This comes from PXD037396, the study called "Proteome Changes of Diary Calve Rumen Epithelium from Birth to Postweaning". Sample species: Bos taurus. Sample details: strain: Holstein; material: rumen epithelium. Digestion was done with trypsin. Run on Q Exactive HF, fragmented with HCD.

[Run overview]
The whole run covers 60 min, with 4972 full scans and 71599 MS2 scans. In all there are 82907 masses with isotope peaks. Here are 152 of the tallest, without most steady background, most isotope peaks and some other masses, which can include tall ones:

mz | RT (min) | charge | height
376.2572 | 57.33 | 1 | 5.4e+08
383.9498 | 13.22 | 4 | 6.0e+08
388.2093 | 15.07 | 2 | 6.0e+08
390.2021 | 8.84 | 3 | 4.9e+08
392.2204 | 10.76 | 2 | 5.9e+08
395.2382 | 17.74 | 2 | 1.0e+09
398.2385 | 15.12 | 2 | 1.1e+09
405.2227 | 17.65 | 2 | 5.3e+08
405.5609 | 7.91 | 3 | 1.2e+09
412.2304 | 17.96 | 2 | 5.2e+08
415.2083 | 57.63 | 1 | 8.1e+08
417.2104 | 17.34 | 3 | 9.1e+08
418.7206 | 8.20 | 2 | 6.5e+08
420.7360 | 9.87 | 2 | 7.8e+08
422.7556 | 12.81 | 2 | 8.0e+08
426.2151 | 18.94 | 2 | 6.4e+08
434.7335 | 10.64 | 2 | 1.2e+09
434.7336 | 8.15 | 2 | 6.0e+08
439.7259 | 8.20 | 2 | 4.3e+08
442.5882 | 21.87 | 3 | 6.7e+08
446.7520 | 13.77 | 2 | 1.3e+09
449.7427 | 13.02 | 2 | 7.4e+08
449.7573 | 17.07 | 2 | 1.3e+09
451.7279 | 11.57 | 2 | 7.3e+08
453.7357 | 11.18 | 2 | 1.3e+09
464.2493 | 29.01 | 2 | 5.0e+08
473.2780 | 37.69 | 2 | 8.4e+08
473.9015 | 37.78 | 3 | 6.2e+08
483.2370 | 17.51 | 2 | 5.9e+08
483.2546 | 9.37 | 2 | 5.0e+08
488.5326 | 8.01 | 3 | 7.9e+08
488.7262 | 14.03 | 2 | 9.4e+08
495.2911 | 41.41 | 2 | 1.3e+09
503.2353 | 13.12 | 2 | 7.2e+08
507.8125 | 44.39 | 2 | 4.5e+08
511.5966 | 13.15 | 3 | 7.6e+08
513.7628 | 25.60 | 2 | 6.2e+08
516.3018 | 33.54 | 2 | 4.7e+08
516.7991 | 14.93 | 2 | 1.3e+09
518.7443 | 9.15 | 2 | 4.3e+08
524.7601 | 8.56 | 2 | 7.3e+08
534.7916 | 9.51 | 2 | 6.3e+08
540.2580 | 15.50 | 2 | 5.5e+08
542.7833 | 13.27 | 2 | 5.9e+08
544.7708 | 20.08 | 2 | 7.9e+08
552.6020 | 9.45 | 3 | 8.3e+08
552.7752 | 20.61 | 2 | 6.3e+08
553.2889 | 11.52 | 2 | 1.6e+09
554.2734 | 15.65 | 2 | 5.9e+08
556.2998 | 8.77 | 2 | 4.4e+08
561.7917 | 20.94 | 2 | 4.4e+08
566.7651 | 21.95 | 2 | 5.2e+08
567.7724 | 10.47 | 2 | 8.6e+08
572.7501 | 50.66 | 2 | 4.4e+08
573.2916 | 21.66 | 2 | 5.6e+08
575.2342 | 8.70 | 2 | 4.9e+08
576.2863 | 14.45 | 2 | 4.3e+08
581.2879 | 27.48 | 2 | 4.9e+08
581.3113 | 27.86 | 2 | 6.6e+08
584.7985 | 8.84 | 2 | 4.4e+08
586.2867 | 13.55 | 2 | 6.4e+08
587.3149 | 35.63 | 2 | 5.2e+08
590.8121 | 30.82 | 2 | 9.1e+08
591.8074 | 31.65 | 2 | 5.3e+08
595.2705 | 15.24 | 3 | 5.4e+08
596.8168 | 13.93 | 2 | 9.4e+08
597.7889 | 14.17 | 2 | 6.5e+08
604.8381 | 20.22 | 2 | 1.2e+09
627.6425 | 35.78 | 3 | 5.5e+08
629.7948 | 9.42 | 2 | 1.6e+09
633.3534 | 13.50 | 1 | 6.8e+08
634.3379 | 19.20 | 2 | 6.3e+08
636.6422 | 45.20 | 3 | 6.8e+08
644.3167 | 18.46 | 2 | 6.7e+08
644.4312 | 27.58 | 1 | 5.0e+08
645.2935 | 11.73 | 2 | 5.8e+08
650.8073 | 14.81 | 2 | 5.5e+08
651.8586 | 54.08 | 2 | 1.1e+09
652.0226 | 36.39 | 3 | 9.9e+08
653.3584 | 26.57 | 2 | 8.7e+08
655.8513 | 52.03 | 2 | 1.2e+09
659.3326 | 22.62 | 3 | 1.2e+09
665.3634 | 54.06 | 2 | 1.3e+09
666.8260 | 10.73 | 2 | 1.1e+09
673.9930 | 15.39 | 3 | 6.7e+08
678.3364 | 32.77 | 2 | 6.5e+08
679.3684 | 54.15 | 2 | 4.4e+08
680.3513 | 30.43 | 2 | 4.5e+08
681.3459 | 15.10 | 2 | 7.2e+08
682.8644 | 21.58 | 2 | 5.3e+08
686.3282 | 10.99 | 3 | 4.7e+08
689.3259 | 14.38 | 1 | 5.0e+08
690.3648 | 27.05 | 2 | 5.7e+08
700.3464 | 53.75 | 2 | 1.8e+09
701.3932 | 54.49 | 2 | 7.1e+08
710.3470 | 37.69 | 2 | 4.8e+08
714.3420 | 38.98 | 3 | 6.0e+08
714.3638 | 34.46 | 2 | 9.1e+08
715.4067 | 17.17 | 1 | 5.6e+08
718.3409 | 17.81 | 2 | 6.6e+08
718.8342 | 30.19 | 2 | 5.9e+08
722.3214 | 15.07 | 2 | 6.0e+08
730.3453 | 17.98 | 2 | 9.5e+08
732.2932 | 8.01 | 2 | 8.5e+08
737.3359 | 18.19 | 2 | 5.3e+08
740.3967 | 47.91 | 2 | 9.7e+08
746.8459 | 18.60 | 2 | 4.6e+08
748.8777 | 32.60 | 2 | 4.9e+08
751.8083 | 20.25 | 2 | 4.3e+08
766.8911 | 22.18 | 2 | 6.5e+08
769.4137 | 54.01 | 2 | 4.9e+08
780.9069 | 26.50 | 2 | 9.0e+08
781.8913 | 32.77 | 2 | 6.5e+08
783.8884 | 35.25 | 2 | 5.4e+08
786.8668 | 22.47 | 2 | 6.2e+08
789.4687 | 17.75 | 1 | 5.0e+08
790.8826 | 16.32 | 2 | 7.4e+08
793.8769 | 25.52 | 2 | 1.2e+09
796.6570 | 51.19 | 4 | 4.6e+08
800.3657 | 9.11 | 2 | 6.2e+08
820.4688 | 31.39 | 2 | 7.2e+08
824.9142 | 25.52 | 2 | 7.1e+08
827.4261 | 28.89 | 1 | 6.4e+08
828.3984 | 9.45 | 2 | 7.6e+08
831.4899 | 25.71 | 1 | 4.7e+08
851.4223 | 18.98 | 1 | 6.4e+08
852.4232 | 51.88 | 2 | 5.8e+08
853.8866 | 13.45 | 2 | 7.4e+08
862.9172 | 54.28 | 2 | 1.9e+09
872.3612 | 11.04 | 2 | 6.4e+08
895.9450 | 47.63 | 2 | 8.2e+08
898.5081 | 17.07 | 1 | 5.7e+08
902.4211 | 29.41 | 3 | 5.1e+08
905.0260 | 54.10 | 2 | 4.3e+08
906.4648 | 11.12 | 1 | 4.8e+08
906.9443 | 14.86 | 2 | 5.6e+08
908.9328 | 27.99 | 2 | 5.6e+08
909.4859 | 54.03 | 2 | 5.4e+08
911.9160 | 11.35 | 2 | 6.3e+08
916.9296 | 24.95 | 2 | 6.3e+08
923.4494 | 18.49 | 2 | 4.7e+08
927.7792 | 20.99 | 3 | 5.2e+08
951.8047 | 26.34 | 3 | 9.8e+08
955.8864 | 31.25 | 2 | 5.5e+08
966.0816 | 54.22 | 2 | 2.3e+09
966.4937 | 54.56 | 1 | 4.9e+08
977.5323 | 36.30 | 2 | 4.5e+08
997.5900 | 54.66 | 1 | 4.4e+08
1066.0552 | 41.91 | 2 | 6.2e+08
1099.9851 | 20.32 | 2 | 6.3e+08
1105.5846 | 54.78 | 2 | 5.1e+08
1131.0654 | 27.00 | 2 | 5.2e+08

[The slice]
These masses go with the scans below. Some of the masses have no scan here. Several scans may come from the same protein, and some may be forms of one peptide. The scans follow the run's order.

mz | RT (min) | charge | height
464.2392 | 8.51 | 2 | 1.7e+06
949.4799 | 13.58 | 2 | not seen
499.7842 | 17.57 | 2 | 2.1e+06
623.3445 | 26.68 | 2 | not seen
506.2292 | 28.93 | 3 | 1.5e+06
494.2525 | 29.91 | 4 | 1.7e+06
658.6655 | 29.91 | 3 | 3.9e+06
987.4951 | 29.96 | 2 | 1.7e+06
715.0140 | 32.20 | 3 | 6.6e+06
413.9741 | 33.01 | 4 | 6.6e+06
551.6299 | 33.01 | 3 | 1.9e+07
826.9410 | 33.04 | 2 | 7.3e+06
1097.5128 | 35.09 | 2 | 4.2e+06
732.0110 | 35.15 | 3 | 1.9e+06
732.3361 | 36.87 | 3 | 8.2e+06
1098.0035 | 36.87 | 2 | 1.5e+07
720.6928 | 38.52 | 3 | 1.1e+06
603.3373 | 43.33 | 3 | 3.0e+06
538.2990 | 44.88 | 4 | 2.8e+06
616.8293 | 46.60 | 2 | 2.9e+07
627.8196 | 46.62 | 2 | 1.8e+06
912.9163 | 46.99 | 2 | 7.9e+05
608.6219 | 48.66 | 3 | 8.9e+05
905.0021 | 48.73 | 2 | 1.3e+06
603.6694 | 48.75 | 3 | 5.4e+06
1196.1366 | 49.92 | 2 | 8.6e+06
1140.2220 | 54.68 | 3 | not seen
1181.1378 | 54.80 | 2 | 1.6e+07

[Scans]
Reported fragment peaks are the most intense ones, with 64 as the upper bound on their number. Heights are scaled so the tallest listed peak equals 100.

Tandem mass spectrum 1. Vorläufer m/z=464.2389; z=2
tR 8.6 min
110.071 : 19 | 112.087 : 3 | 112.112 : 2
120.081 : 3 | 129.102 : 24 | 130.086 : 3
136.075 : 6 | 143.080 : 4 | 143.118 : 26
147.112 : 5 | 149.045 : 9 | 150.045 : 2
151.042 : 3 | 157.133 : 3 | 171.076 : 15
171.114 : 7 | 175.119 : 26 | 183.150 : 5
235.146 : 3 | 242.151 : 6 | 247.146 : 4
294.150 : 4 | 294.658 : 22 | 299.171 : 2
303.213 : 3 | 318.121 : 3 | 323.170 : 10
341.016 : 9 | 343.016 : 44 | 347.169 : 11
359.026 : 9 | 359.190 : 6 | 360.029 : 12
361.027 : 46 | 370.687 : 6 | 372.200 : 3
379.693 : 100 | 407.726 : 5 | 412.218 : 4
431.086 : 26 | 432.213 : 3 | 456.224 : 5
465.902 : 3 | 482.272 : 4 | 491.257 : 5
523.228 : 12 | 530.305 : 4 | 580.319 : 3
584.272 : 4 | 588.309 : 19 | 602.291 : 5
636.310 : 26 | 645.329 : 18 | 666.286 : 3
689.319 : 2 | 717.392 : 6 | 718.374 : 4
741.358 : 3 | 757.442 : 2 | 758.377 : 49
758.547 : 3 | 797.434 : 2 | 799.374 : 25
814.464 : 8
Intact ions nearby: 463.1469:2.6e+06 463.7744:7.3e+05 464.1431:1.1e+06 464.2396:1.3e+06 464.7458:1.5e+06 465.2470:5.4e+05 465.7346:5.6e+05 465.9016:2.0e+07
Marked peaks:
| m/z | ion |
|---|---|
| 175.119 | y1 +R |
| 523.228 | y4 +STC(cam) |
| 636.310 | y5 +L |
| 799.374 | y6 +Y |
| 318.121 | y2-NH3 |
| 112.087 | R-NH3 immonium |
| 136.075 | Y immonium |
Possible peptides: {"KYLSTC(cam)R": "fairly high, 90%"}
Source protein: Periostin (POSTN, D1Z308)

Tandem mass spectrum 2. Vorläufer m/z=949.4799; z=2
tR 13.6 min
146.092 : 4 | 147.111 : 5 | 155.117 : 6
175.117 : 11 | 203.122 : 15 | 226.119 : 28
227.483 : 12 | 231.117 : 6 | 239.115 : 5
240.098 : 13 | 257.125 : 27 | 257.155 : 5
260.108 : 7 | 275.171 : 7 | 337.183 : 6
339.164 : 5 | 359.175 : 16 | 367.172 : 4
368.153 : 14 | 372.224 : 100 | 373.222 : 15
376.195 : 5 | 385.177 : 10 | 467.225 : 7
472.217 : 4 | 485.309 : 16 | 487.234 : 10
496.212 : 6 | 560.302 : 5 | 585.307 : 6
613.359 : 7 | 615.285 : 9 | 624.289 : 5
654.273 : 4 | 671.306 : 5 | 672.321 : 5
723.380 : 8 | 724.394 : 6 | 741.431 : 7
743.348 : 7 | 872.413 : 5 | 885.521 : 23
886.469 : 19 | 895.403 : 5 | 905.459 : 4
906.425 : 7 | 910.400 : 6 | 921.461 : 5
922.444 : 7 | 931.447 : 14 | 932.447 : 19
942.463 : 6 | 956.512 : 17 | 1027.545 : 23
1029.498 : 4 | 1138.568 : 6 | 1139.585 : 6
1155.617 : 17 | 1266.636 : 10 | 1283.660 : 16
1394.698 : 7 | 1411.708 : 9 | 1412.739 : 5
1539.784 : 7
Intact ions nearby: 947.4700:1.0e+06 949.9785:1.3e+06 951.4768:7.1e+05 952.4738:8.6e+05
Marked peaks:
| m/z | ion |
|---|---|
| 147.111 | y1 +K |
| 275.171 | y2 +Q |
| 372.224 | y3 +P |
| 485.309 | y4 +L |
| 613.359 | y5 +Q |
| 741.431 | y6 +Q |
| 956.512 | y8 +SQ |
| 1027.545 | y9 +A |
| 1155.617 | y10 +Q |
| 1283.660 | y11 +Q |
| 1411.708 | y12 +Q |
| 1539.784 | y13 +Q |
| 231.117 | b2 +VM |
| 359.175 | b3 +Q |
| 487.234 | b4 +Q |
| 615.285 | b5 +Q |
| 743.348 | b6 +Q |
| 942.463 | b8 +QA |
| 1029.498 | b9 +S |
| 724.394 | y6-NH3 |
| 1138.568 | y10-NH3 |
| 1266.636 | y11-NH3 |
| 1394.698 | y12-NH3 |
| 203.122 | a2 |
| 226.119 | internal PQ |
| 257.125 | internal QQ |
| 260.108 | internal MQ |
| 472.217 | internal SQQQ |
Possible peptides: {"VMQQQQQASQQQLPQK": "high, 99%"}
Source protein: Splicing factor 3A subunit 1 (SF3A1, A2VDN6)

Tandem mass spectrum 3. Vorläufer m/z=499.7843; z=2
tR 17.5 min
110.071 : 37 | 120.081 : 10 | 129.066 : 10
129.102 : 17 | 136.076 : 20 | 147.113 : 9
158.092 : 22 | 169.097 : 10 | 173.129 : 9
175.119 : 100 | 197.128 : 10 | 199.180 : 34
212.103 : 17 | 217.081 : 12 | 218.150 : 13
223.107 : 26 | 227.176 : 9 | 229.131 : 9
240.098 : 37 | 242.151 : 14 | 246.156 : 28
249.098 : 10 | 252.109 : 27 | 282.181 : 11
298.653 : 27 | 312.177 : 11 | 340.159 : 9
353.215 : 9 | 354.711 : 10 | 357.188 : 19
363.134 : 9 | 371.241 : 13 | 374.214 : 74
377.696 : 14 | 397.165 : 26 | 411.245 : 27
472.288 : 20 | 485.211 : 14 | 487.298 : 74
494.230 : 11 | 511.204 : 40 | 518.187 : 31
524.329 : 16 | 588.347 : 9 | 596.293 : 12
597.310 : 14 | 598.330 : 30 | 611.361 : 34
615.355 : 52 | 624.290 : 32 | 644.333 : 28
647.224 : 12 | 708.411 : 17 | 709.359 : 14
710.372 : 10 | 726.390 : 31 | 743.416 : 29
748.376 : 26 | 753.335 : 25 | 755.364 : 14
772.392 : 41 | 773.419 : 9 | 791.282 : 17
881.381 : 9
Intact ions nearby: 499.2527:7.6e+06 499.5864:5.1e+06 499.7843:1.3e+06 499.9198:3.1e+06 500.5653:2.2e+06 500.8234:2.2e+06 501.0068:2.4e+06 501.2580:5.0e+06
Marked peaks:
| m/z | ion |
|---|---|
| 175.119 | y1 +R |
| 371.241 | y3 +PV |
| 472.288 | y4 +T |
| 644.333 | y6 +GD |
| 772.392 | y7 +Q |
| 227.176 | b2 +LL |
| 158.092 | y1-NH3 |
| 755.364 | y7-NH3 |
| 377.696 | y7-H2O^2+ |
| 199.180 | a2 |
Possible peptides: {"LLQGDTPVR": "high, 99%"}
Source protein: Periostin (POSTN, D1Z308)

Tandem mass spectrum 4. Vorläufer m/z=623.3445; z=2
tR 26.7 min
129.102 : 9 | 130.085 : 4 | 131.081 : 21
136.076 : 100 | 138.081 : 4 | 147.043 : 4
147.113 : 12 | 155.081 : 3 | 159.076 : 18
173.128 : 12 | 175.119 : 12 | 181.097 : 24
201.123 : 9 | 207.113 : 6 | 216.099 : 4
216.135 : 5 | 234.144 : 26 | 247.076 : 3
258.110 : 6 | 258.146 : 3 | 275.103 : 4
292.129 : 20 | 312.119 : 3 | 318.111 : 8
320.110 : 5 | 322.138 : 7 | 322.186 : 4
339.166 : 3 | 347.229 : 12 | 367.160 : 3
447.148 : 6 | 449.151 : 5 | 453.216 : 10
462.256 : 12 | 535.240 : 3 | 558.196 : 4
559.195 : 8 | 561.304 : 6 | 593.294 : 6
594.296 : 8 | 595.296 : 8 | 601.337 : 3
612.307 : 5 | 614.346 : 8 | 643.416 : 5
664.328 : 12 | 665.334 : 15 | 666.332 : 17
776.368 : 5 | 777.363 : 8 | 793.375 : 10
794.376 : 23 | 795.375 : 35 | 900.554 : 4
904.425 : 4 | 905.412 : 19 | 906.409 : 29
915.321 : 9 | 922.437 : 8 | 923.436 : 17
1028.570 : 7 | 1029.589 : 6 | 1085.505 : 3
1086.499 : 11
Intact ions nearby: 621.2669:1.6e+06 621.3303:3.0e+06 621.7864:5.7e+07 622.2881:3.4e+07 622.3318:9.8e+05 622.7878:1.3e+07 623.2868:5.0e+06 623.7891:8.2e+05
Marked peaks:
| m/z | ion |
|---|---|
| 175.119 | y1 +R |
| 643.416 | y5 |
| 900.554 | y7 +EK |
| 1029.589 | y8 +E |
| 216.099 | b2 +TN |
Possible peptides: {"TNEEKEILIR via the M+1 peak": "low, 50%"}
Source protein: Periostin (POSTN, D1Z308), if the peptide is right

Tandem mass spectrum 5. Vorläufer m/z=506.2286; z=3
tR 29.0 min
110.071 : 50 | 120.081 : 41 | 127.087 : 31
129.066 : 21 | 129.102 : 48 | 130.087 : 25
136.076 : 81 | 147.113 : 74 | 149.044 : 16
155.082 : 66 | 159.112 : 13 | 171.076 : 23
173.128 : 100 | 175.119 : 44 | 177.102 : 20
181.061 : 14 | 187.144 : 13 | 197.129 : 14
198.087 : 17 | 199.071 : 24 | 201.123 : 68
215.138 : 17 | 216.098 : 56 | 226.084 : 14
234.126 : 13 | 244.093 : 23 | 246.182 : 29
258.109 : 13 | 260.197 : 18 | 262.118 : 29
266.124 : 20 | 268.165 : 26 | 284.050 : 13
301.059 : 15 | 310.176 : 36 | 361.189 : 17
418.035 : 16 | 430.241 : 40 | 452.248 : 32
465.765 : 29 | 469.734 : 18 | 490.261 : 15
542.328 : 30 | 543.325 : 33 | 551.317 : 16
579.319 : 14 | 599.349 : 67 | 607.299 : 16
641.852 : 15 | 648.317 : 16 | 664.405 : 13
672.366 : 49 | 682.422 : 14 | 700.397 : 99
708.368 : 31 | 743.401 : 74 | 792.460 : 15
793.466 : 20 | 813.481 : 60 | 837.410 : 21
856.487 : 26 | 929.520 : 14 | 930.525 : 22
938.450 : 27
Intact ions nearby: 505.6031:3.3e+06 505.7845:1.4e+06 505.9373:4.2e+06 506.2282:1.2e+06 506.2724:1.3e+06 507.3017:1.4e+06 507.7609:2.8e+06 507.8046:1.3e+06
Marked peaks:
| m/z | ion |
|---|---|
| 175.119 | y1 +R |
| 579.319 | y4 +EFK |
| 708.368 | y5 +E |
| 837.410 | y6 +E |
| 938.450 | y7 +T |
| 469.734 | y7^2+ |
| 244.093 | b2 +NE |
| 226.084 | b2-H2O |
| 216.098 | a2 |
| 120.081 | F immonium |
Possible peptides: {"NEMGFTEEEFKR": "fairly high, 90%"}
Source protein: Adenosine deaminase (ADA, P56658)
Further peaks fit a co-eluting peptide: GPLAELPSAR, 2+, precursor 505.78. Ions: b2 155.082, b3 268.165, y4 430.241, y5 543.325, y6 672.366, y7 743.401, y8 856.487

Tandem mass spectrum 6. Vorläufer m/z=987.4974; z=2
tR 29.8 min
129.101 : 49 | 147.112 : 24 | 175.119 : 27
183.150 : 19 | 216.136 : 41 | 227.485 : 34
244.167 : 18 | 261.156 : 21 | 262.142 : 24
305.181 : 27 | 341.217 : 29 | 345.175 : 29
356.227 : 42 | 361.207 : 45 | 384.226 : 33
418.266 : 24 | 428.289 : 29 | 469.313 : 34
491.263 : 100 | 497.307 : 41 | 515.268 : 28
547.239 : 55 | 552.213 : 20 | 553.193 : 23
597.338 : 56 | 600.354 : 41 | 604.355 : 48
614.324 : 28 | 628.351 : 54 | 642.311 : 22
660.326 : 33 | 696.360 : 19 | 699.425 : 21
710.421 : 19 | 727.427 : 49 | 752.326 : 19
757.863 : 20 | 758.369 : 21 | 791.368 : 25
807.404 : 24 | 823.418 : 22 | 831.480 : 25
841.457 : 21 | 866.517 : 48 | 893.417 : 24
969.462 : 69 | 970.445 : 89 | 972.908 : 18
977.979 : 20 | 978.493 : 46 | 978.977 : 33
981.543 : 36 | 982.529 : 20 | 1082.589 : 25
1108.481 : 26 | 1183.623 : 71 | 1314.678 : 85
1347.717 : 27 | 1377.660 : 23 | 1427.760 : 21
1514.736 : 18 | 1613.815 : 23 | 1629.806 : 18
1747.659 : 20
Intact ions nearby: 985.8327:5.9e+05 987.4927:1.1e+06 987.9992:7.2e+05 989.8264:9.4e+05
Marked peaks:
| m/z | ion |
|---|---|
| 147.112 | y1 +K |
| 262.142 | y2 +D |
| 361.207 | y3 +V |
| 597.338 | y5 +HV |
| 710.421 | y6 +I |
| 866.517 | y8 +GV |
| 981.543 | y9 +N(deam) |
| 491.263 | y9^2+ |
| 1082.589 | y10 +T |
| 1183.623 | y11 +T |
| 1314.678 | y12 +M |
| 1427.760 | y13 +I |
| 1629.806 | y15 +SD |
| 216.136 | b2 +SK |
| 345.175 | b3 +E |
| 547.239 | b5 +SD |
| 660.326 | b6 +I |
| 791.368 | b7 +M |
| 1108.481 | b10 +TTN(deam) |
| 1377.660 | b13 +GVI |
| 1514.736 | b14 +H |
| 757.863 | b14^2+ |
| 1613.815 | b15 +V |
| 807.404 | b15^2+ |
| 129.101 | y1-H2O |
| 642.311 | b6-H2O |
| 978.493 | precursor-H2O^2+ |
| 978.977 | precursor-NH3^2+ |
| 758.369 | b14^2+ iso1 |
Possible peptides: {"SKESDIMTTN(deam)GVIHVVDK": "high, 99%"}
Source protein: Periostin (POSTN, D1Z308)

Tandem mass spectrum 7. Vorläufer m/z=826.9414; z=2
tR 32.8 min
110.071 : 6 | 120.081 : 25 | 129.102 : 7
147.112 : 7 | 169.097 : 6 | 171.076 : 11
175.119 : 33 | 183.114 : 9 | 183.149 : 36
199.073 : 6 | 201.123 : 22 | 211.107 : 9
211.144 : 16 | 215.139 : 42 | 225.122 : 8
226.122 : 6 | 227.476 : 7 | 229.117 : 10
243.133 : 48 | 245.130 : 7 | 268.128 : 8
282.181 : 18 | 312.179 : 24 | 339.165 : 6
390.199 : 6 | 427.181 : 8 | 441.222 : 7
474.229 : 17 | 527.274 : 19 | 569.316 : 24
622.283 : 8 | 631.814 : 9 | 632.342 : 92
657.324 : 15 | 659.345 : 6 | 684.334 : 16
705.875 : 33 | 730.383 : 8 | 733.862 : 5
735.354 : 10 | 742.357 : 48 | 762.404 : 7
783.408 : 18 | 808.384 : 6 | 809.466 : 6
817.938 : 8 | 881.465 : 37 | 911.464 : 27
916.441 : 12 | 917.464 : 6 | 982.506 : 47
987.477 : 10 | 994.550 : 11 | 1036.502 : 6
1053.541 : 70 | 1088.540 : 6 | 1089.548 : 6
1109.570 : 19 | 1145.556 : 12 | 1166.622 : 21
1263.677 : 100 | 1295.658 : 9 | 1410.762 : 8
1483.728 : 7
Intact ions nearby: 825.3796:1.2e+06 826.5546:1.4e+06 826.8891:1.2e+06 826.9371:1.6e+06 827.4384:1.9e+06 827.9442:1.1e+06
Marked peaks:
| m/z | ion |
|---|---|
| 175.119 | y1 +R |
| 312.179 | y2 +H |
| 441.222 | y3 +E |
| 569.316 | y4 +K |
| 684.334 | y5 +D |
| 783.408 | y6 +V |
| 911.464 | y7 +Q |
| 982.506 | y8 +A |
| 1053.541 | y9 +A |
| 527.274 | y9^2+ |
| 1166.622 | y10 +I |
| 1263.677 | y11 +P |
| 632.342 | y11^2+ |
| 1410.762 | y12 +F |
| 705.875 | y12^2+ |
| 243.133 | b2 +EL |
| 390.199 | b3 +F |
| 1036.502 | y9-NH3 |
| 225.122 | b2-H2O |
| 215.139 | a2 |
| 817.938 | precursor-H2O^2+ |
| 183.149 | internal PI-CO |
| 211.144 | internal PI |
| 282.181 | internal PIA |
| 110.071 | H immonium |
| 120.081 | F immonium |
Possible peptides: {"ELFPIAAQVDKEHR": "high, 99%"}
Source protein: Short-chain specific acyl-CoA dehydrogenase, mitochondrial (ACADS, Q3ZBF6)

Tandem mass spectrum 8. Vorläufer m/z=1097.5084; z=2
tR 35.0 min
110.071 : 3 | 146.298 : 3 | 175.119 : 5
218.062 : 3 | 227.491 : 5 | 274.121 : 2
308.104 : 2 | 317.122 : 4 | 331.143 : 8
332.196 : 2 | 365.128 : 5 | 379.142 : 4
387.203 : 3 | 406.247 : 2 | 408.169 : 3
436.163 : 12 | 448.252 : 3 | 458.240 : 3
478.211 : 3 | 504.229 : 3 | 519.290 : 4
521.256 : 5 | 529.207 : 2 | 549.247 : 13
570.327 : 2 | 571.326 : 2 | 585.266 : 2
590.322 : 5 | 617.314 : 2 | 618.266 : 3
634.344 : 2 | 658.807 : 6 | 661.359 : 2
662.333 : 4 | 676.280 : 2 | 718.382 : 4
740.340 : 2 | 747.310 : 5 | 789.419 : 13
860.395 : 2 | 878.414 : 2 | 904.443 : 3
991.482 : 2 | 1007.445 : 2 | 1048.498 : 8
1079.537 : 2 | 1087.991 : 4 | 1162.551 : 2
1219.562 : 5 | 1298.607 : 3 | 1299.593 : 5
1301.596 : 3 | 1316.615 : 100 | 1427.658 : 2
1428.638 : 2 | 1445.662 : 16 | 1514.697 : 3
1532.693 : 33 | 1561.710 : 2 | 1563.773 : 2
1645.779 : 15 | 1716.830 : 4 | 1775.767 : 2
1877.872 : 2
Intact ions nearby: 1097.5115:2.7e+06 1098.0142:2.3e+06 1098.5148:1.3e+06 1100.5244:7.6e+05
Marked peaks:
| m/z | ion |
|---|---|
| 175.119 | y1 +R |
| 448.252 | y4 +TTA |
| 519.290 | y5 +A |
| 590.322 | y6 +A |
| 661.359 | y7 +A |
| 718.382 | y8 +G |
| 789.419 | y9 +A |
| 904.443 | y10 +D |
| 991.482 | y11 +S |
| 1048.498 | y12 +G |
| 1162.551 | y13 +N |
| 1219.562 | y14 +G |
| 1316.615 | y15 +P |
| 658.807 | y15^2+ |
| 1445.662 | y16 +E |
| 1532.693 | y17 +S |
| 1645.779 | y18 +L |
| 1716.830 | y19 +A |
| 331.143 | b3 +IGC(cam) |
| 478.211 | b4 +F |
| 549.247 | b5 +A |
| 662.333 | b6 +L |
| 878.414 | b8 +SE |
| 1298.607 | y15-H2O |
| 1299.593 | y15-NH3 |
| 1427.658 | y16-H2O |
| 1428.638 | y16-NH3 |
| 1514.697 | y17-H2O |
| 860.395 | b8-H2O |
| 521.256 | a5 |
| 308.104 | internal C(cam)F |
| 332.196 | internal FAL |
| 365.128 | internal GC(cam)F |
| 379.142 | internal C(cam)FA |
| 436.163 | internal GC(cam)FA |
Possible peptides: {"IGC(cam)FALSEPGNGSDAGAAATTAR": "high, 99%"}
Source protein: Short-chain specific acyl-CoA dehydrogenase, mitochondrial (ACADS, Q3ZBF6)

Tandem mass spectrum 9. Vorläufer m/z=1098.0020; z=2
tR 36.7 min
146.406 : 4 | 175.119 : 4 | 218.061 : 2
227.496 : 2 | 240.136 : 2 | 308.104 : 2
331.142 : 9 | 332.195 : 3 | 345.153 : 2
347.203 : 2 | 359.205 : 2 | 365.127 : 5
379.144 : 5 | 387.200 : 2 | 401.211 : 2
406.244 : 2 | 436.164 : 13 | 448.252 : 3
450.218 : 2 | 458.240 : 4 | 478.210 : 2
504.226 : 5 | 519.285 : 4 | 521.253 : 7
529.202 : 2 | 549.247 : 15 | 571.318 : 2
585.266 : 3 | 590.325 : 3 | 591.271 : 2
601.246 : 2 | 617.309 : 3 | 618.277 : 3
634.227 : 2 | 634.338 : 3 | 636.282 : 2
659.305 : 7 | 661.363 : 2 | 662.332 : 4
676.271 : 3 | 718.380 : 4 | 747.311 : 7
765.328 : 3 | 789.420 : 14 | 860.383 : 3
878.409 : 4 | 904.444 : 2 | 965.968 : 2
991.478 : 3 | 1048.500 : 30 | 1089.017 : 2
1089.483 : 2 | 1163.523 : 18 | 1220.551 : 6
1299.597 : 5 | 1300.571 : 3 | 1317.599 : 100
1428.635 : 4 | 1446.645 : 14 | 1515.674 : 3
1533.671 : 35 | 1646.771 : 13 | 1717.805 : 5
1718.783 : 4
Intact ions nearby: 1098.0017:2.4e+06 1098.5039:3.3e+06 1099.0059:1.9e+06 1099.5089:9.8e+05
Against scan 8, the neutral mass is about 0.99 Da heavier. The peaks in common include that scan's y5, y6, y7, y8, y9, y10, y11 and y12. Shifted by that mass, divided by the ion's charge: that scan's y13 to 1163.523, y14 to 1220.551, y15 to 1317.599, y15^2+ to 659.305, y16 to 1446.645.
Marked peaks:
| m/z | ion |
|---|---|
| 175.119 | y1 +R |
| 347.203 | y3 +TA |
| 448.252 | y4 +T |
| 519.285 | y5 +A |
| 590.325 | y6 +A |
| 661.363 | y7 +A |
| 718.380 | y8 +G |
| 789.420 | y9 +A |
| 904.444 | y10 +D |
| 991.478 | y11 +S |
| 1048.500 | y12 +G |
| 1163.523 | y13 +N(deam) |
| 1220.551 | y14 +G |
| 1317.599 | y15 +P |
| 659.305 | y15^2+ |
| 1446.645 | y16 +E |
| 1533.671 | y17 +S |
| 1646.771 | y18 +L |
| 1717.805 | y19 +A |
| 331.142 | b3 +IGC(cam) |
| 478.210 | b4 +F |
| 549.247 | b5 +A |
| 662.332 | b6 +L |
| 878.409 | b8 +SE |
| 1299.597 | y15-H2O |
| 1300.571 | y15-NH3 |
| 1428.635 | y16-H2O |
| 1515.674 | y17-H2O |
| 450.218 | a4 |
| 521.253 | a5 |
| 634.338 | a6 |
| 1089.483 | precursor-NH3^2+ |
| 218.061 | internal GC(cam) |
| 308.104 | internal C(cam)F |
| 332.195 | internal FAL |
| 365.127 | internal GC(cam)F |
| 379.144 | internal C(cam)FA |
| 436.164 | internal GC(cam)FA |
Possible peptides: {"IGC(cam)FALSEPGN(deam)GSDAGAAATTAR": "high, 99%"}
Source protein: Short-chain specific acyl-CoA dehydrogenase, mitochondrial (ACADS, Q3ZBF6)

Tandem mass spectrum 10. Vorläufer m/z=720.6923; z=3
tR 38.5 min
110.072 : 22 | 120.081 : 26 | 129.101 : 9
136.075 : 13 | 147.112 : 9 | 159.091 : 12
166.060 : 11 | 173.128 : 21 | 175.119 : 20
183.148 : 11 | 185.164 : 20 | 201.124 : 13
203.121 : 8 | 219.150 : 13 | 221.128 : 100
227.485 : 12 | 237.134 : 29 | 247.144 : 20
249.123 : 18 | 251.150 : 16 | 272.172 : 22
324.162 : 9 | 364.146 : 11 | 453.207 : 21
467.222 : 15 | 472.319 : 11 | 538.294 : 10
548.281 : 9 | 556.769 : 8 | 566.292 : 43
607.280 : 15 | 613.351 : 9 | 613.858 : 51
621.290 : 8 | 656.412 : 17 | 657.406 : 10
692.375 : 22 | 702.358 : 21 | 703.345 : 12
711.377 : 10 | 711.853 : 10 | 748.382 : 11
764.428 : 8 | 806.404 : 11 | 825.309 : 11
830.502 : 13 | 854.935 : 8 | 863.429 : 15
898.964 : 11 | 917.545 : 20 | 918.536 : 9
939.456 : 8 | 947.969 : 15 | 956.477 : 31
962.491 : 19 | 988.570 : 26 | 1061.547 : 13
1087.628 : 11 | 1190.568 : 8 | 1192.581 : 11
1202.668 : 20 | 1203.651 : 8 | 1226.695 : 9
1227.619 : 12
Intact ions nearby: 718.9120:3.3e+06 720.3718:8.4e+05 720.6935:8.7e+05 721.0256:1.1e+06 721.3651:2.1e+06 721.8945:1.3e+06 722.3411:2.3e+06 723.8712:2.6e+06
Marked peaks:
| m/z | ion |
|---|---|
| 175.119 | y1 +R |
| 472.319 | y4 +LAL |
| 830.502 | y8 |
| 917.545 | y9 +S |
| 988.570 | y10 +A |
| 1087.628 | y11 +V |
| 1202.668 | y12 +D |
| 863.429 | y17^2+ |
| 898.964 | y18^2+ +A |
| 956.477 | y19^2+ +D |
| 249.123 | b2 +TF |
| 364.146 | b3 +D |
| 854.935 | y17-NH3^2+ |
| 947.969 | y19-NH3^2+ |
| 221.128 | a2 |
| 110.072 | H immonium |
| 120.081 | F immonium |
Possible peptides: {"TFDANTGNHDVASGSTILALR": "fairly high, 90%"}
Source protein: a variant or close relative of C1q and TNF related 7 (C1QTNF7, E1B766)

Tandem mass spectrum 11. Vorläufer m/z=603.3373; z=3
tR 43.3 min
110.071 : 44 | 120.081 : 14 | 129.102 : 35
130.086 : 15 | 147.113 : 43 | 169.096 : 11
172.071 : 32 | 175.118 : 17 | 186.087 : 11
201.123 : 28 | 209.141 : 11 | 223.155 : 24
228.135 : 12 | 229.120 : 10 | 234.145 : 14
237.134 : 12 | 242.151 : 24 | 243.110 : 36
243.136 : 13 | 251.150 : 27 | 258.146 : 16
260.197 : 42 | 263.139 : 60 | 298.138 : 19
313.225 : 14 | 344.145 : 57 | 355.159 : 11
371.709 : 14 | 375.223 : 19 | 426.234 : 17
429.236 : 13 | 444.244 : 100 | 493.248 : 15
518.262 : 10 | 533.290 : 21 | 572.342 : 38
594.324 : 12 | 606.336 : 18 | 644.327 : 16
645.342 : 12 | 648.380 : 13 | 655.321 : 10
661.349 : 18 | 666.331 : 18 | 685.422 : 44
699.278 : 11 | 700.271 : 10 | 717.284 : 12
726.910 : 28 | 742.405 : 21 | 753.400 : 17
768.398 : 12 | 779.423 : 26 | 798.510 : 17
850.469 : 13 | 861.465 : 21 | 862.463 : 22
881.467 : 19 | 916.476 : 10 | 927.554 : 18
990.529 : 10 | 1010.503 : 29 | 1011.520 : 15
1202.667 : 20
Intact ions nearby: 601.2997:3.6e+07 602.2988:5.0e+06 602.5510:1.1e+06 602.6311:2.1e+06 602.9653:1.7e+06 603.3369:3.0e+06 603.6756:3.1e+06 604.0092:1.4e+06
Marked peaks:
| m/z | ion |
|---|---|
| 147.113 | y1 +K |
| 444.244 | y4 +PAE |
| 572.342 | y5 +K |
| 685.422 | y6 +I |
| 798.510 | y7 +I |
| 927.554 | y8 +E |
| 1202.667 | y10 +FQ |
| 726.910 | y12^2+ +HI |
| 172.071 | b2 +NG |
| 243.110 | b3 +A |
| 493.248 | b5 +IH |
| 606.336 | b6 +I |
| 753.400 | b7 +F |
| 881.467 | b8 +Q |
| 1010.503 | b9 +E |
| 129.102 | y1-H2O |
| 130.086 | y1-NH3 |
| 258.146 | y2-H2O |
| 426.234 | y4-H2O |
| 169.096 | internal PA |
| 223.155 | internal IH-CO |
| 242.151 | internal GAI |
| 243.136 | internal EI |
| 251.150 | internal IH |
| 298.138 | internal PAE |
| 518.262 | internal IFQE |
| 110.071 | H immonium |
| 120.081 | F immonium |
Possible peptides: {"NGAIHIFQEIIKPAEK": "high, 99%"}
Source protein: Periostin (POSTN, D1Z308)

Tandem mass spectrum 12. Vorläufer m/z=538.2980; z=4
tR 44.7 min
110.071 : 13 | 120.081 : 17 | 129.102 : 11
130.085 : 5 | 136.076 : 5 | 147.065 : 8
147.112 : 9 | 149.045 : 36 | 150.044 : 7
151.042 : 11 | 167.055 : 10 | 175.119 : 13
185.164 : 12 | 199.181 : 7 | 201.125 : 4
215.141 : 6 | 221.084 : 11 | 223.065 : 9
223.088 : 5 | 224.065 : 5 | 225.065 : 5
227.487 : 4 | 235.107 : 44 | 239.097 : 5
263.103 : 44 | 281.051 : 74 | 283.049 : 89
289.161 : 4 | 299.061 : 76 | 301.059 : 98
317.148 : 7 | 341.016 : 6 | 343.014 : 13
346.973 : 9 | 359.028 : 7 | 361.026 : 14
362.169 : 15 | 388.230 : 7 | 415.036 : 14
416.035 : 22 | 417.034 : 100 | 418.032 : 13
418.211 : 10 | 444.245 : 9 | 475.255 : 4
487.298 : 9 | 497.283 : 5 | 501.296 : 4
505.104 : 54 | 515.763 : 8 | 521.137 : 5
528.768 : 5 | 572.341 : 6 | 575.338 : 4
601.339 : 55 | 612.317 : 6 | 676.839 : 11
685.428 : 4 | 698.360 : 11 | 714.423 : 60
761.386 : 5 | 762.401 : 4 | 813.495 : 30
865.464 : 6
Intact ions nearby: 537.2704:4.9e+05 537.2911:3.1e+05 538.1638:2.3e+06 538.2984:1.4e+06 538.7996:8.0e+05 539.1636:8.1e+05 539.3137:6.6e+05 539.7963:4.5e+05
Compared with scan 11, the neutral mass is about 342.17 Da heavier. Recurring here: scan 11's y1, y4, y5 and y6.
Marked peaks:
| m/z | ion |
|---|---|
| 147.112 | y1 +K |
| 444.245 | y4 +PAE |
| 572.341 | y5 +K |
| 685.428 | y6 +I |
| 698.360 | b7 |
| 418.211 | b8^2+ +H |
| 612.317 | b11^2+ +IFQ |
| 676.839 | b12^2+ +E |
| 129.102 | y1-H2O |
| 130.085 | y1-NH3 |
| 110.071 | H immonium |
| 120.081 | F immonium |
Possible peptides: {"QGRN(deam)GAIHIFQEIIKPAEK": "medium, 70%"}
Source protein: Periostin (POSTN, D1Z308), if the peptide is right

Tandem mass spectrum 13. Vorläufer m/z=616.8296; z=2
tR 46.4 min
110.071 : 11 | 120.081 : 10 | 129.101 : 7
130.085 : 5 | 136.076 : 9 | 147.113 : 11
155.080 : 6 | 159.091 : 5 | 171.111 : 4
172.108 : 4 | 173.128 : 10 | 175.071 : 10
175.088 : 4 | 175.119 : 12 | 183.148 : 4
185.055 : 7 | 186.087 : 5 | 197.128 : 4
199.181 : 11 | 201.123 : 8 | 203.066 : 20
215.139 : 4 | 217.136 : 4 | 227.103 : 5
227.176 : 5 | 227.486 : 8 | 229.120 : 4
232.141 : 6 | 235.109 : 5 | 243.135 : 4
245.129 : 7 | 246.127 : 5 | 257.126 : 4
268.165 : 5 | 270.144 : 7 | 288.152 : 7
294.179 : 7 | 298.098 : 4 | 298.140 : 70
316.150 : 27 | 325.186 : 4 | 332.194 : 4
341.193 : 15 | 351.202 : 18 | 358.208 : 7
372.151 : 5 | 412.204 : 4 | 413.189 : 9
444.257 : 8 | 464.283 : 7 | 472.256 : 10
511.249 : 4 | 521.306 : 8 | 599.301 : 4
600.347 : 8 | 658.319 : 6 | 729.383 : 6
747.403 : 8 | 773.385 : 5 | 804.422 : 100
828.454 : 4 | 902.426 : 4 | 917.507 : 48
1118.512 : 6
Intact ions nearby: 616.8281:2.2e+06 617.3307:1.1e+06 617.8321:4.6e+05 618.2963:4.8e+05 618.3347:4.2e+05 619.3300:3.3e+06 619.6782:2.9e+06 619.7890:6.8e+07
Marked peaks:
| m/z | ion |
|---|---|
| 147.113 | y1 +K |
| 294.179 | y2 +F |
| 351.202 | y3 +G |
| 464.283 | y4 +L |
| 521.306 | y5 +G |
| 747.403 | y7 +EP |
| 804.422 | y8 +G |
| 917.507 | y9 +L |
| 203.066 | b2 +DS |
| 316.150 | b3 +L |
| 129.101 | y1-H2O |
| 130.085 | y1-NH3 |
| 729.383 | y7-H2O |
| 185.055 | b2-H2O |
| 298.140 | b3-H2O |
| 175.071 | a2 |
| 288.152 | a3 |
| 155.080 | internal PG |
| 171.111 | internal LG |
| 173.128 | internal SL-CO |
| 199.181 | internal LL-CO |
| 201.123 | internal SL |
| 227.103 | internal EP |
| 227.176 | internal LL |
| 268.165 | internal PGL |
| 325.186 | internal PGLG |
| 472.256 | internal PGLGF |
| 120.081 | F immonium |
Possible peptides: {"DSLLGEPGLGFK": "high, 99%"}
Source protein: Short-chain specific acyl-CoA dehydrogenase, mitochondrial (ACADS, Q3ZBF6)

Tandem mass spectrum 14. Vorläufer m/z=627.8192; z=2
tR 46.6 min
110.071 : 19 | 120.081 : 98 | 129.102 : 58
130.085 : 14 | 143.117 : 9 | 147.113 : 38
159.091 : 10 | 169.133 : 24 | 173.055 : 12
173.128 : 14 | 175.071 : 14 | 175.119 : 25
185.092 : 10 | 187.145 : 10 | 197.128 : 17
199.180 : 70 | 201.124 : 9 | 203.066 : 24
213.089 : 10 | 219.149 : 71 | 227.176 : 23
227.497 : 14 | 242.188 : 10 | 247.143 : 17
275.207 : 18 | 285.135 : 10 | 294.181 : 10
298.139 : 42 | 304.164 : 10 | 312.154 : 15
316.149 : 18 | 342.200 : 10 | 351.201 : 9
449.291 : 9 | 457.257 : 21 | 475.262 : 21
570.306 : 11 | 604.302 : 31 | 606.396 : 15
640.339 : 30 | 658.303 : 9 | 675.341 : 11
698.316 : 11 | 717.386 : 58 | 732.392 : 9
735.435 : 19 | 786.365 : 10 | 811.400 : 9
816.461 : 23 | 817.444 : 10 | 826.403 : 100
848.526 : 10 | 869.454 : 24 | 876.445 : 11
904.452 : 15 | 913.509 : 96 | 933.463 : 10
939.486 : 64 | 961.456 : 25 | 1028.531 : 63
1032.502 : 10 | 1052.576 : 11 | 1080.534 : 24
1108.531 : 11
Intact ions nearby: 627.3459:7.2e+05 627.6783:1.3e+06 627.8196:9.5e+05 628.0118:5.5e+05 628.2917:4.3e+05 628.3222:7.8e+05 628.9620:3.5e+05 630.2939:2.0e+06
Relative to scan 13, this peptide measures about 21.98 Da heavier. Recurring here: scan 13's b2, b3, y1, y2 and y3. Moved by the same mass: scan 13's y8 to 826.403, y9 to 939.486.
Marked peaks:
| m/z | ion |
|---|---|
| 147.113 | y1 +K |
| 294.181 | y2 +F |
| 351.201 | y3 +G |
| 826.403 | y8 |
| 939.486 | y9 +L |
| 1052.576 | y10 +L |
| 570.306 | y11^2+ +S |
| 203.066 | b2 +DS |
| 316.149 | b3 +L |
| 961.456 | b10 |
| 1108.531 | b11 +F |
| 129.102 | y1-H2O |
| 130.085 | y1-NH3 |
| 298.139 | b3-H2O |
| 175.071 | a2 |
| 933.463 | a10 |
| 1080.534 | a11 |
| 120.081 | F immonium |
Possible peptides: {"DSLLGEPGLGFK and a sodium ion in place of a proton (+21.982 Da), position not fixed by the fragments": "fairly high, 90%"}
Source protein: Short-chain specific acyl-CoA dehydrogenase, mitochondrial (ACADS, Q3ZBF6)

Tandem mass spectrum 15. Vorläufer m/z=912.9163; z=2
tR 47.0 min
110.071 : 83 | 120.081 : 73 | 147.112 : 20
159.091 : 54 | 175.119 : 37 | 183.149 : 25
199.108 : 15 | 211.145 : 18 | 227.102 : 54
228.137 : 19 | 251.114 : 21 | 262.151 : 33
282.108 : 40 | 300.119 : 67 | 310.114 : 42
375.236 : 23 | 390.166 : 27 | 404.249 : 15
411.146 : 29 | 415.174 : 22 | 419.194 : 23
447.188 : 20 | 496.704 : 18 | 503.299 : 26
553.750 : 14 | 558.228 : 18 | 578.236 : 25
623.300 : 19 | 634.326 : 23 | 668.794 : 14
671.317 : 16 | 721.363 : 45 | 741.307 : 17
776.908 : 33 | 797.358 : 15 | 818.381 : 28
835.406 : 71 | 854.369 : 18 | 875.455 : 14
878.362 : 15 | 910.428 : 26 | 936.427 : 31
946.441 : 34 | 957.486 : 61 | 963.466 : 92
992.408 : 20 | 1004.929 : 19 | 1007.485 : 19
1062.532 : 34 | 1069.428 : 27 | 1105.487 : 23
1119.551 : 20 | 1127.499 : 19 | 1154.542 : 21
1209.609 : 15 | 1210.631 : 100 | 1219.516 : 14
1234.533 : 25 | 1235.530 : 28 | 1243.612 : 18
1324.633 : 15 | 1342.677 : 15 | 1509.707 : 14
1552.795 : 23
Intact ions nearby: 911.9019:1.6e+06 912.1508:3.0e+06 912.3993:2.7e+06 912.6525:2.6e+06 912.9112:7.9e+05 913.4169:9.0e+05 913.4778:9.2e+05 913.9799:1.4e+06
Marked peaks:
| m/z | ion |
|---|---|
| 147.112 | y1 +K |
| 623.300 | y5 |
| 936.427 | y8 +PTN(deam) |
| 1007.485 | y9 +A |
| 1154.542 | y10 +F |
| 310.114 | b3 +DGH |
| 558.228 | b5 +FT |
| 671.317 | b6 +L |
| 818.381 | b7 +F |
| 110.071 | H immonium |
| 120.081 | F immonium |
Possible peptides: {"DGHFTLFAPTN(deam)EAFEK": "very low, 30%"}
Source protein: Periostin (POSTN, D1Z308), if the peptide is right

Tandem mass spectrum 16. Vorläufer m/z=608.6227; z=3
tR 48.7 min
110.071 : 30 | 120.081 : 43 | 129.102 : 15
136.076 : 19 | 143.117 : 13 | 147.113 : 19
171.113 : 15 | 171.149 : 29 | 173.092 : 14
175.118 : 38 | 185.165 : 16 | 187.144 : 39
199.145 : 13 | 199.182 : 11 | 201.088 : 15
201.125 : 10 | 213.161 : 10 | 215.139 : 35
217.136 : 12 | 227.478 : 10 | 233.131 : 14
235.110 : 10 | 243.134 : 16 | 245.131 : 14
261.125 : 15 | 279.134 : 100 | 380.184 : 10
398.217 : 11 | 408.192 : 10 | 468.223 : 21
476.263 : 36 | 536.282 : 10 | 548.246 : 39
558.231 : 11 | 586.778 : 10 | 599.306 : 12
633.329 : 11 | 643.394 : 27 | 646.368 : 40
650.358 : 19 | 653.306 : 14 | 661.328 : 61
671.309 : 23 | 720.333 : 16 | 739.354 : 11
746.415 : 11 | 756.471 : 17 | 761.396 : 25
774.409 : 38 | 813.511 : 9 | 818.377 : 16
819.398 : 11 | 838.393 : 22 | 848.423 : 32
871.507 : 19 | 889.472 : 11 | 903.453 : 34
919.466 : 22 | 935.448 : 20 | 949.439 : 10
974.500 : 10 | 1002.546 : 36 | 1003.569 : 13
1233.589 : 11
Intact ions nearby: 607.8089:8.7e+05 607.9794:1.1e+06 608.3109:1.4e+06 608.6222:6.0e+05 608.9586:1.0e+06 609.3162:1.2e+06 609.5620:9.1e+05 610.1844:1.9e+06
Marked peaks:
| m/z | ion |
|---|---|
| 147.113 | y1 +K |
| 838.393 | y7 |
| 935.448 | y8 +P |
| 468.223 | y8^2+ |
| 558.231 | b5 |
| 671.309 | b6 +L |
| 818.377 | b7 +F |
| 129.102 | y1-H2O |
| 720.333 | y6-NH3 |
| 653.306 | b6-H2O |
| 110.071 | H immonium |
| 120.081 | F immonium |
Possible peptides: {"DGHFTLFAPTNEAFEK": "fairly high, 90%"}
Source protein: Periostin (POSTN, D1Z308)
Further peaks fit a co-eluting peptide: RFDEILEASDGIMVAR, 3+, precursor 607.98. Ions: y1 175.118, y4 476.263, b4 548.246, y6 646.368, b5 661.328, y7 761.396, b6 774.409, b7 903.453, y9 919.466

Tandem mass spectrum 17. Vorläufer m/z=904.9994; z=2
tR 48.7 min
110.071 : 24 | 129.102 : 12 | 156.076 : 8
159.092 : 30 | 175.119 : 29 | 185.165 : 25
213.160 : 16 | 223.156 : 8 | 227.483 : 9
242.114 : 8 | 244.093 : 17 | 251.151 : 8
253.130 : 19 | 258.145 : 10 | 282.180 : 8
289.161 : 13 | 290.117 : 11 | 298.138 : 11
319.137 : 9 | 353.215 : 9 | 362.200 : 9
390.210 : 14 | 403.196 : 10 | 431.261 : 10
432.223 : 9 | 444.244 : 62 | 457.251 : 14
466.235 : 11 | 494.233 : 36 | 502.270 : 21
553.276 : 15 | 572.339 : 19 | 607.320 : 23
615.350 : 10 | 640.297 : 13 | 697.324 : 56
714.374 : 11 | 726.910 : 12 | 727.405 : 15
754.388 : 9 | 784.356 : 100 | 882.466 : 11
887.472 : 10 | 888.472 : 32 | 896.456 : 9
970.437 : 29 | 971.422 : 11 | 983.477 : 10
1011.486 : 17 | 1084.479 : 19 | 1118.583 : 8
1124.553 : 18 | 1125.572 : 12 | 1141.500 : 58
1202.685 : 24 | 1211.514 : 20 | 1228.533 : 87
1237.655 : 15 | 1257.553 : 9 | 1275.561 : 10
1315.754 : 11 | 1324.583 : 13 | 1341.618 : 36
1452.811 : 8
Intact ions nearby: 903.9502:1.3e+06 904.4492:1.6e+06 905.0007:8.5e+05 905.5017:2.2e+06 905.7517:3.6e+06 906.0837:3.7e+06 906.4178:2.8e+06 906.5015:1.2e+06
Relative to scan 11, this peptide measures about 0.99 Da heavier. Shared peaks include scan 11's y4, y5, y10 and y12^2+. Shifted by that mass: that scan's b5 to 494.233, b6 to 607.320, b7 to 754.388, b9 to 1011.486.
Marked peaks:
| m/z | ion |
|---|---|
| 444.244 | y4 |
| 572.339 | y5 +K |
| 1202.685 | y10 |
| 1315.754 | y11 +I |
| 1452.811 | y12 +H |
| 726.910 | y12^2+ |
| 244.093 | b3 +N(deam)GA |
| 494.233 | b5 +IH |
| 607.320 | b6 +I |
| 754.388 | b7 +F |
| 1011.486 | b9 +QE |
| 1124.553 | b10 +I |
| 1237.655 | b11 +I |
| 129.102 | y1-H2O |
| 258.145 | y2-H2O |
| 298.138 | internal PAE |
| 110.071 | H immonium |
Possible peptides: {"N(deam)GAIHIFQEIIKPAEK": "fairly high, 95%"}
Source protein: Periostin (POSTN, D1Z308)

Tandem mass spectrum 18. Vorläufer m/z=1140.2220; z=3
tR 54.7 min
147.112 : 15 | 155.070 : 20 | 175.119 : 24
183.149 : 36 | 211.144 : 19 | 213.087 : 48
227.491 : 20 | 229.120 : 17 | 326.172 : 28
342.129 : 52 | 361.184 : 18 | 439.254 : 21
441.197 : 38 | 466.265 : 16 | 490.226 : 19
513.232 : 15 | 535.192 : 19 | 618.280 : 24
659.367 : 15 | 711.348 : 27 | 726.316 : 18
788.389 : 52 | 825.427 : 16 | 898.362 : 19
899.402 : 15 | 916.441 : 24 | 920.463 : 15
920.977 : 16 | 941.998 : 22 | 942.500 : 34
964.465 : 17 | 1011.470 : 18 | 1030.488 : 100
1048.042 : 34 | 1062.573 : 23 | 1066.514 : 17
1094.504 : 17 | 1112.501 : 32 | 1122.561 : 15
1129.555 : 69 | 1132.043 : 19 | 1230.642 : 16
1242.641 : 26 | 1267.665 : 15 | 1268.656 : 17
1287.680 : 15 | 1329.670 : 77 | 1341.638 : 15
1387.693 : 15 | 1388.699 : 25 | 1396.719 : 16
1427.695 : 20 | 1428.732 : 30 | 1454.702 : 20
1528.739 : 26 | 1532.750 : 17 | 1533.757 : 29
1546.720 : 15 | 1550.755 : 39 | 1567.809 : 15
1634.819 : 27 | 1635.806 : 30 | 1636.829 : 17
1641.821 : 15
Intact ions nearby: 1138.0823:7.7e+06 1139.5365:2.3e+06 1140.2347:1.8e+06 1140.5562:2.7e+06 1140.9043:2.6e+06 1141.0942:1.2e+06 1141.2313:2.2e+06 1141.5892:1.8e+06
Marked peaks:
| m/z | ion |
|---|---|
| 175.119 | y1 +R |
| 361.184 | y3 +GE |
| 490.226 | y4 +E |
| 618.280 | y5 +Q |
| 788.389 | y7 +GL |
| 916.441 | y8 +Q |
| 1030.488 | y9 +N |
| 1129.555 | y10 +V |
| 1242.641 | y11 +L |
| 1329.670 | y12 +S |
| 1428.732 | y13 +V |
| 229.120 | b2 +VE |
| 326.172 | b3 +P |
| 439.254 | b4 +I |
| 1550.755 | b14 |
| 1532.750 | b14-H2O |
| 342.129 | internal PDE |
| 441.197 | internal PDEV |
| 726.316 | internal PWNQAE |
| 1533.757 | b14-H2O iso1 |
Possible peptides: {"VEPIPWNQAEGDLTPDEVVSLVNQGLQEGER": "high, 99%"}
Source protein: Adenosine deaminase (ADA, P56658)

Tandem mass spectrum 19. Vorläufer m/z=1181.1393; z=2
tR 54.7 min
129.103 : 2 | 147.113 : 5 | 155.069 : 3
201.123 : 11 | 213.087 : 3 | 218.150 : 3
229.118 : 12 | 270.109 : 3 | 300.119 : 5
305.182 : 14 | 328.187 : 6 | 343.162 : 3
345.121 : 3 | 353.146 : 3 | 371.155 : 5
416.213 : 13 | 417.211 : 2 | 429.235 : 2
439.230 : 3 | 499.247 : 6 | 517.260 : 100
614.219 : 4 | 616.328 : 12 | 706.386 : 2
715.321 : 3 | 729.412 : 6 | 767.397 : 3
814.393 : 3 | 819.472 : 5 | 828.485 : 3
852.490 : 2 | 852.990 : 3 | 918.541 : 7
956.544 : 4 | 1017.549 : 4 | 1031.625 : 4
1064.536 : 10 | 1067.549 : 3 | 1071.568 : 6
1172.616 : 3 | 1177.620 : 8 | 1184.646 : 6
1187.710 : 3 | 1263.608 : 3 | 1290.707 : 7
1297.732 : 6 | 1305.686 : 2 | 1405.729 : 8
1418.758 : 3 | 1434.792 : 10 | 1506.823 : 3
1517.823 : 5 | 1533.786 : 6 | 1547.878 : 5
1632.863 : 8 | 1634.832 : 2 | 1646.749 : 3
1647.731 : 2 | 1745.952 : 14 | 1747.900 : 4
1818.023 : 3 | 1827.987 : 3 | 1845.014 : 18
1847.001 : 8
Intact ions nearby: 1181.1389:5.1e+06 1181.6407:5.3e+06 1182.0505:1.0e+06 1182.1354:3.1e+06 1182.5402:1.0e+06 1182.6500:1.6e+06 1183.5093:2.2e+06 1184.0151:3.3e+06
Marked peaks:
| m/z | ion |
|---|---|
| 147.113 | y1 +K |
| 218.150 | y2 +A |
| 305.182 | y3 +S |
| 517.260 | y5 +PD |
| 616.328 | y6 +V |
| 729.412 | y7 +L |
| 828.485 | y8 +V |
| 956.544 | y9 +Q |
| 1071.568 | y10 +D |
| 1184.646 | y11 +I |
| 1297.732 | y12 +L |
| 1434.792 | y13 +H |
| 1547.878 | y14 +I |
| 852.490 | y16^2+ +GV |
| 1017.549 | y19^2+ +TNN(deam) |
| 229.118 | b2 +DI |
| 328.187 | b3 +V |
| 429.235 | b4 +T |
| 715.321 | b7 +NN(deam)G |
| 814.393 | b8 +V |
| 1064.536 | b10 +IH |
| 1177.620 | b11 +L |
| 1290.707 | b12 +I |
| 1405.729 | b13 +D |
| 1533.786 | b14 +Q |
| 767.397 | b14^2+ |
| 1632.863 | b15 +V |
| 1745.952 | b16 +L |
| 1845.014 | b17 +V |
| 129.103 | y1-H2O |
| 499.247 | y5-H2O |
| 1827.987 | b17-NH3 |
| 201.123 | a2 |
| 1172.616 | precursor-NH3^2+ |
| 213.087 | internal PD |
| 300.119 | internal PDS |
| 343.162 | internal DQV |
| 371.155 | internal PDSA |
| 852.990 | y16^2+ iso1 |
Possible peptides: {"DIVTNN(deam)GVIHLIDQVLVPDSAK": "medium, 65%", "DIVTN(deam)NGVIHLIDQVLVPDSAK": "very low, 35%"}
Source protein: Periostin (POSTN, D1Z308)

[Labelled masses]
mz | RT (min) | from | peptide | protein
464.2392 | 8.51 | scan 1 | KYLSTC(cam)R | POSTN
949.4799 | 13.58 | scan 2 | VMQQQQQASQQQLPQK | SF3A1
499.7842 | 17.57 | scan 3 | LLQGDTPVR | POSTN
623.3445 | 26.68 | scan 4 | TNEEKEILIR via the M+1 peak (uncertain) | POSTN, if the peptide is right
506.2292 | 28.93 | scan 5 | NEMGFTEEEFKR | ADA
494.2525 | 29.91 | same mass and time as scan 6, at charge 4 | SKESDIMTTN(deam)GVIHVVDK | POSTN
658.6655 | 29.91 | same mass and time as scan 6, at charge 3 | SKESDIMTTN(deam)GVIHVVDK | POSTN
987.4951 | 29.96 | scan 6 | SKESDIMTTN(deam)GVIHVVDK | POSTN
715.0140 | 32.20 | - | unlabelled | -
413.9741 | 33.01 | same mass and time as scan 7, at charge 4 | ELFPIAAQVDKEHR | ACADS
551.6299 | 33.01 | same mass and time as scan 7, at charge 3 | ELFPIAAQVDKEHR | ACADS
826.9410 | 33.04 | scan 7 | ELFPIAAQVDKEHR | ACADS
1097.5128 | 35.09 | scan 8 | IGC(cam)FALSEPGNGSDAGAAATTAR | ACADS
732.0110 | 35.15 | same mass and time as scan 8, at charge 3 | IGC(cam)FALSEPGNGSDAGAAATTAR | ACADS
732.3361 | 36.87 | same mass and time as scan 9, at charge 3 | IGC(cam)FALSEPGN(deam)GSDAGAAATTAR | ACADS
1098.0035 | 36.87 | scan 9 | IGC(cam)FALSEPGN(deam)GSDAGAAATTAR | ACADS
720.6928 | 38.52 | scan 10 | TFDANTGNHDVASGSTILALR | a variant or close relative of C1QTNF7
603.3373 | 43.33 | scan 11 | NGAIHIFQEIIKPAEK | POSTN
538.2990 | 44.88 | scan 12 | QGRN(deam)GAIHIFQEIIKPAEK (uncertain) | POSTN, if the peptide is right
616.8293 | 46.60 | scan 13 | DSLLGEPGLGFK | ACADS
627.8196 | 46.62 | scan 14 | DSLLGEPGLGFK with a sodium ion in place of a proton (+21.982 Da); the site is not settled | ACADS
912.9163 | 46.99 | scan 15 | DGHFTLFAPTN(deam)EAFEK (only a guess) | POSTN, if the peptide is right
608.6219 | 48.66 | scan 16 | DGHFTLFAPTNEAFEK | POSTN
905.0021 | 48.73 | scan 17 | N(deam)GAIHIFQEIIKPAEK | POSTN
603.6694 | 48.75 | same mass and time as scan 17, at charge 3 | N(deam)GAIHIFQEIIKPAEK | POSTN
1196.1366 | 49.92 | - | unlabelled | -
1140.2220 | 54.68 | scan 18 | VEPIPWNQAEGDLTPDEVVSLVNQGLQEGER | ADA
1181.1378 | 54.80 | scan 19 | DIVTNN(deam)GVIHLIDQVLVPDSAK (site uncertain) | POSTN

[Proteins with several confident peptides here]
- Scans 1, 3, 6, 11, 16, 17 and 19: 6 peptides of Periostin (POSTN, D1Z308). These scans cover residues 55-61, 266-281, 350-371, 482-497, 609-626 and 807-815 of its 836 residues. Scans 4, 12 and 15 may belong here too.
- Scans 5 and 18: 2 peptides of Adenosine deaminase (ADA, P56658). These scans cover residues 112-142 and 313-324 of its 363 residues.
- Scans 7, 8, 9, 13 and 14: 3 peptides of Short-chain specific acyl-CoA dehydrogenase, mitochondrial (ACADS, Q3ZBF6). These scans cover residues 52-65, 149-171 and 251-262 of its 412 residues.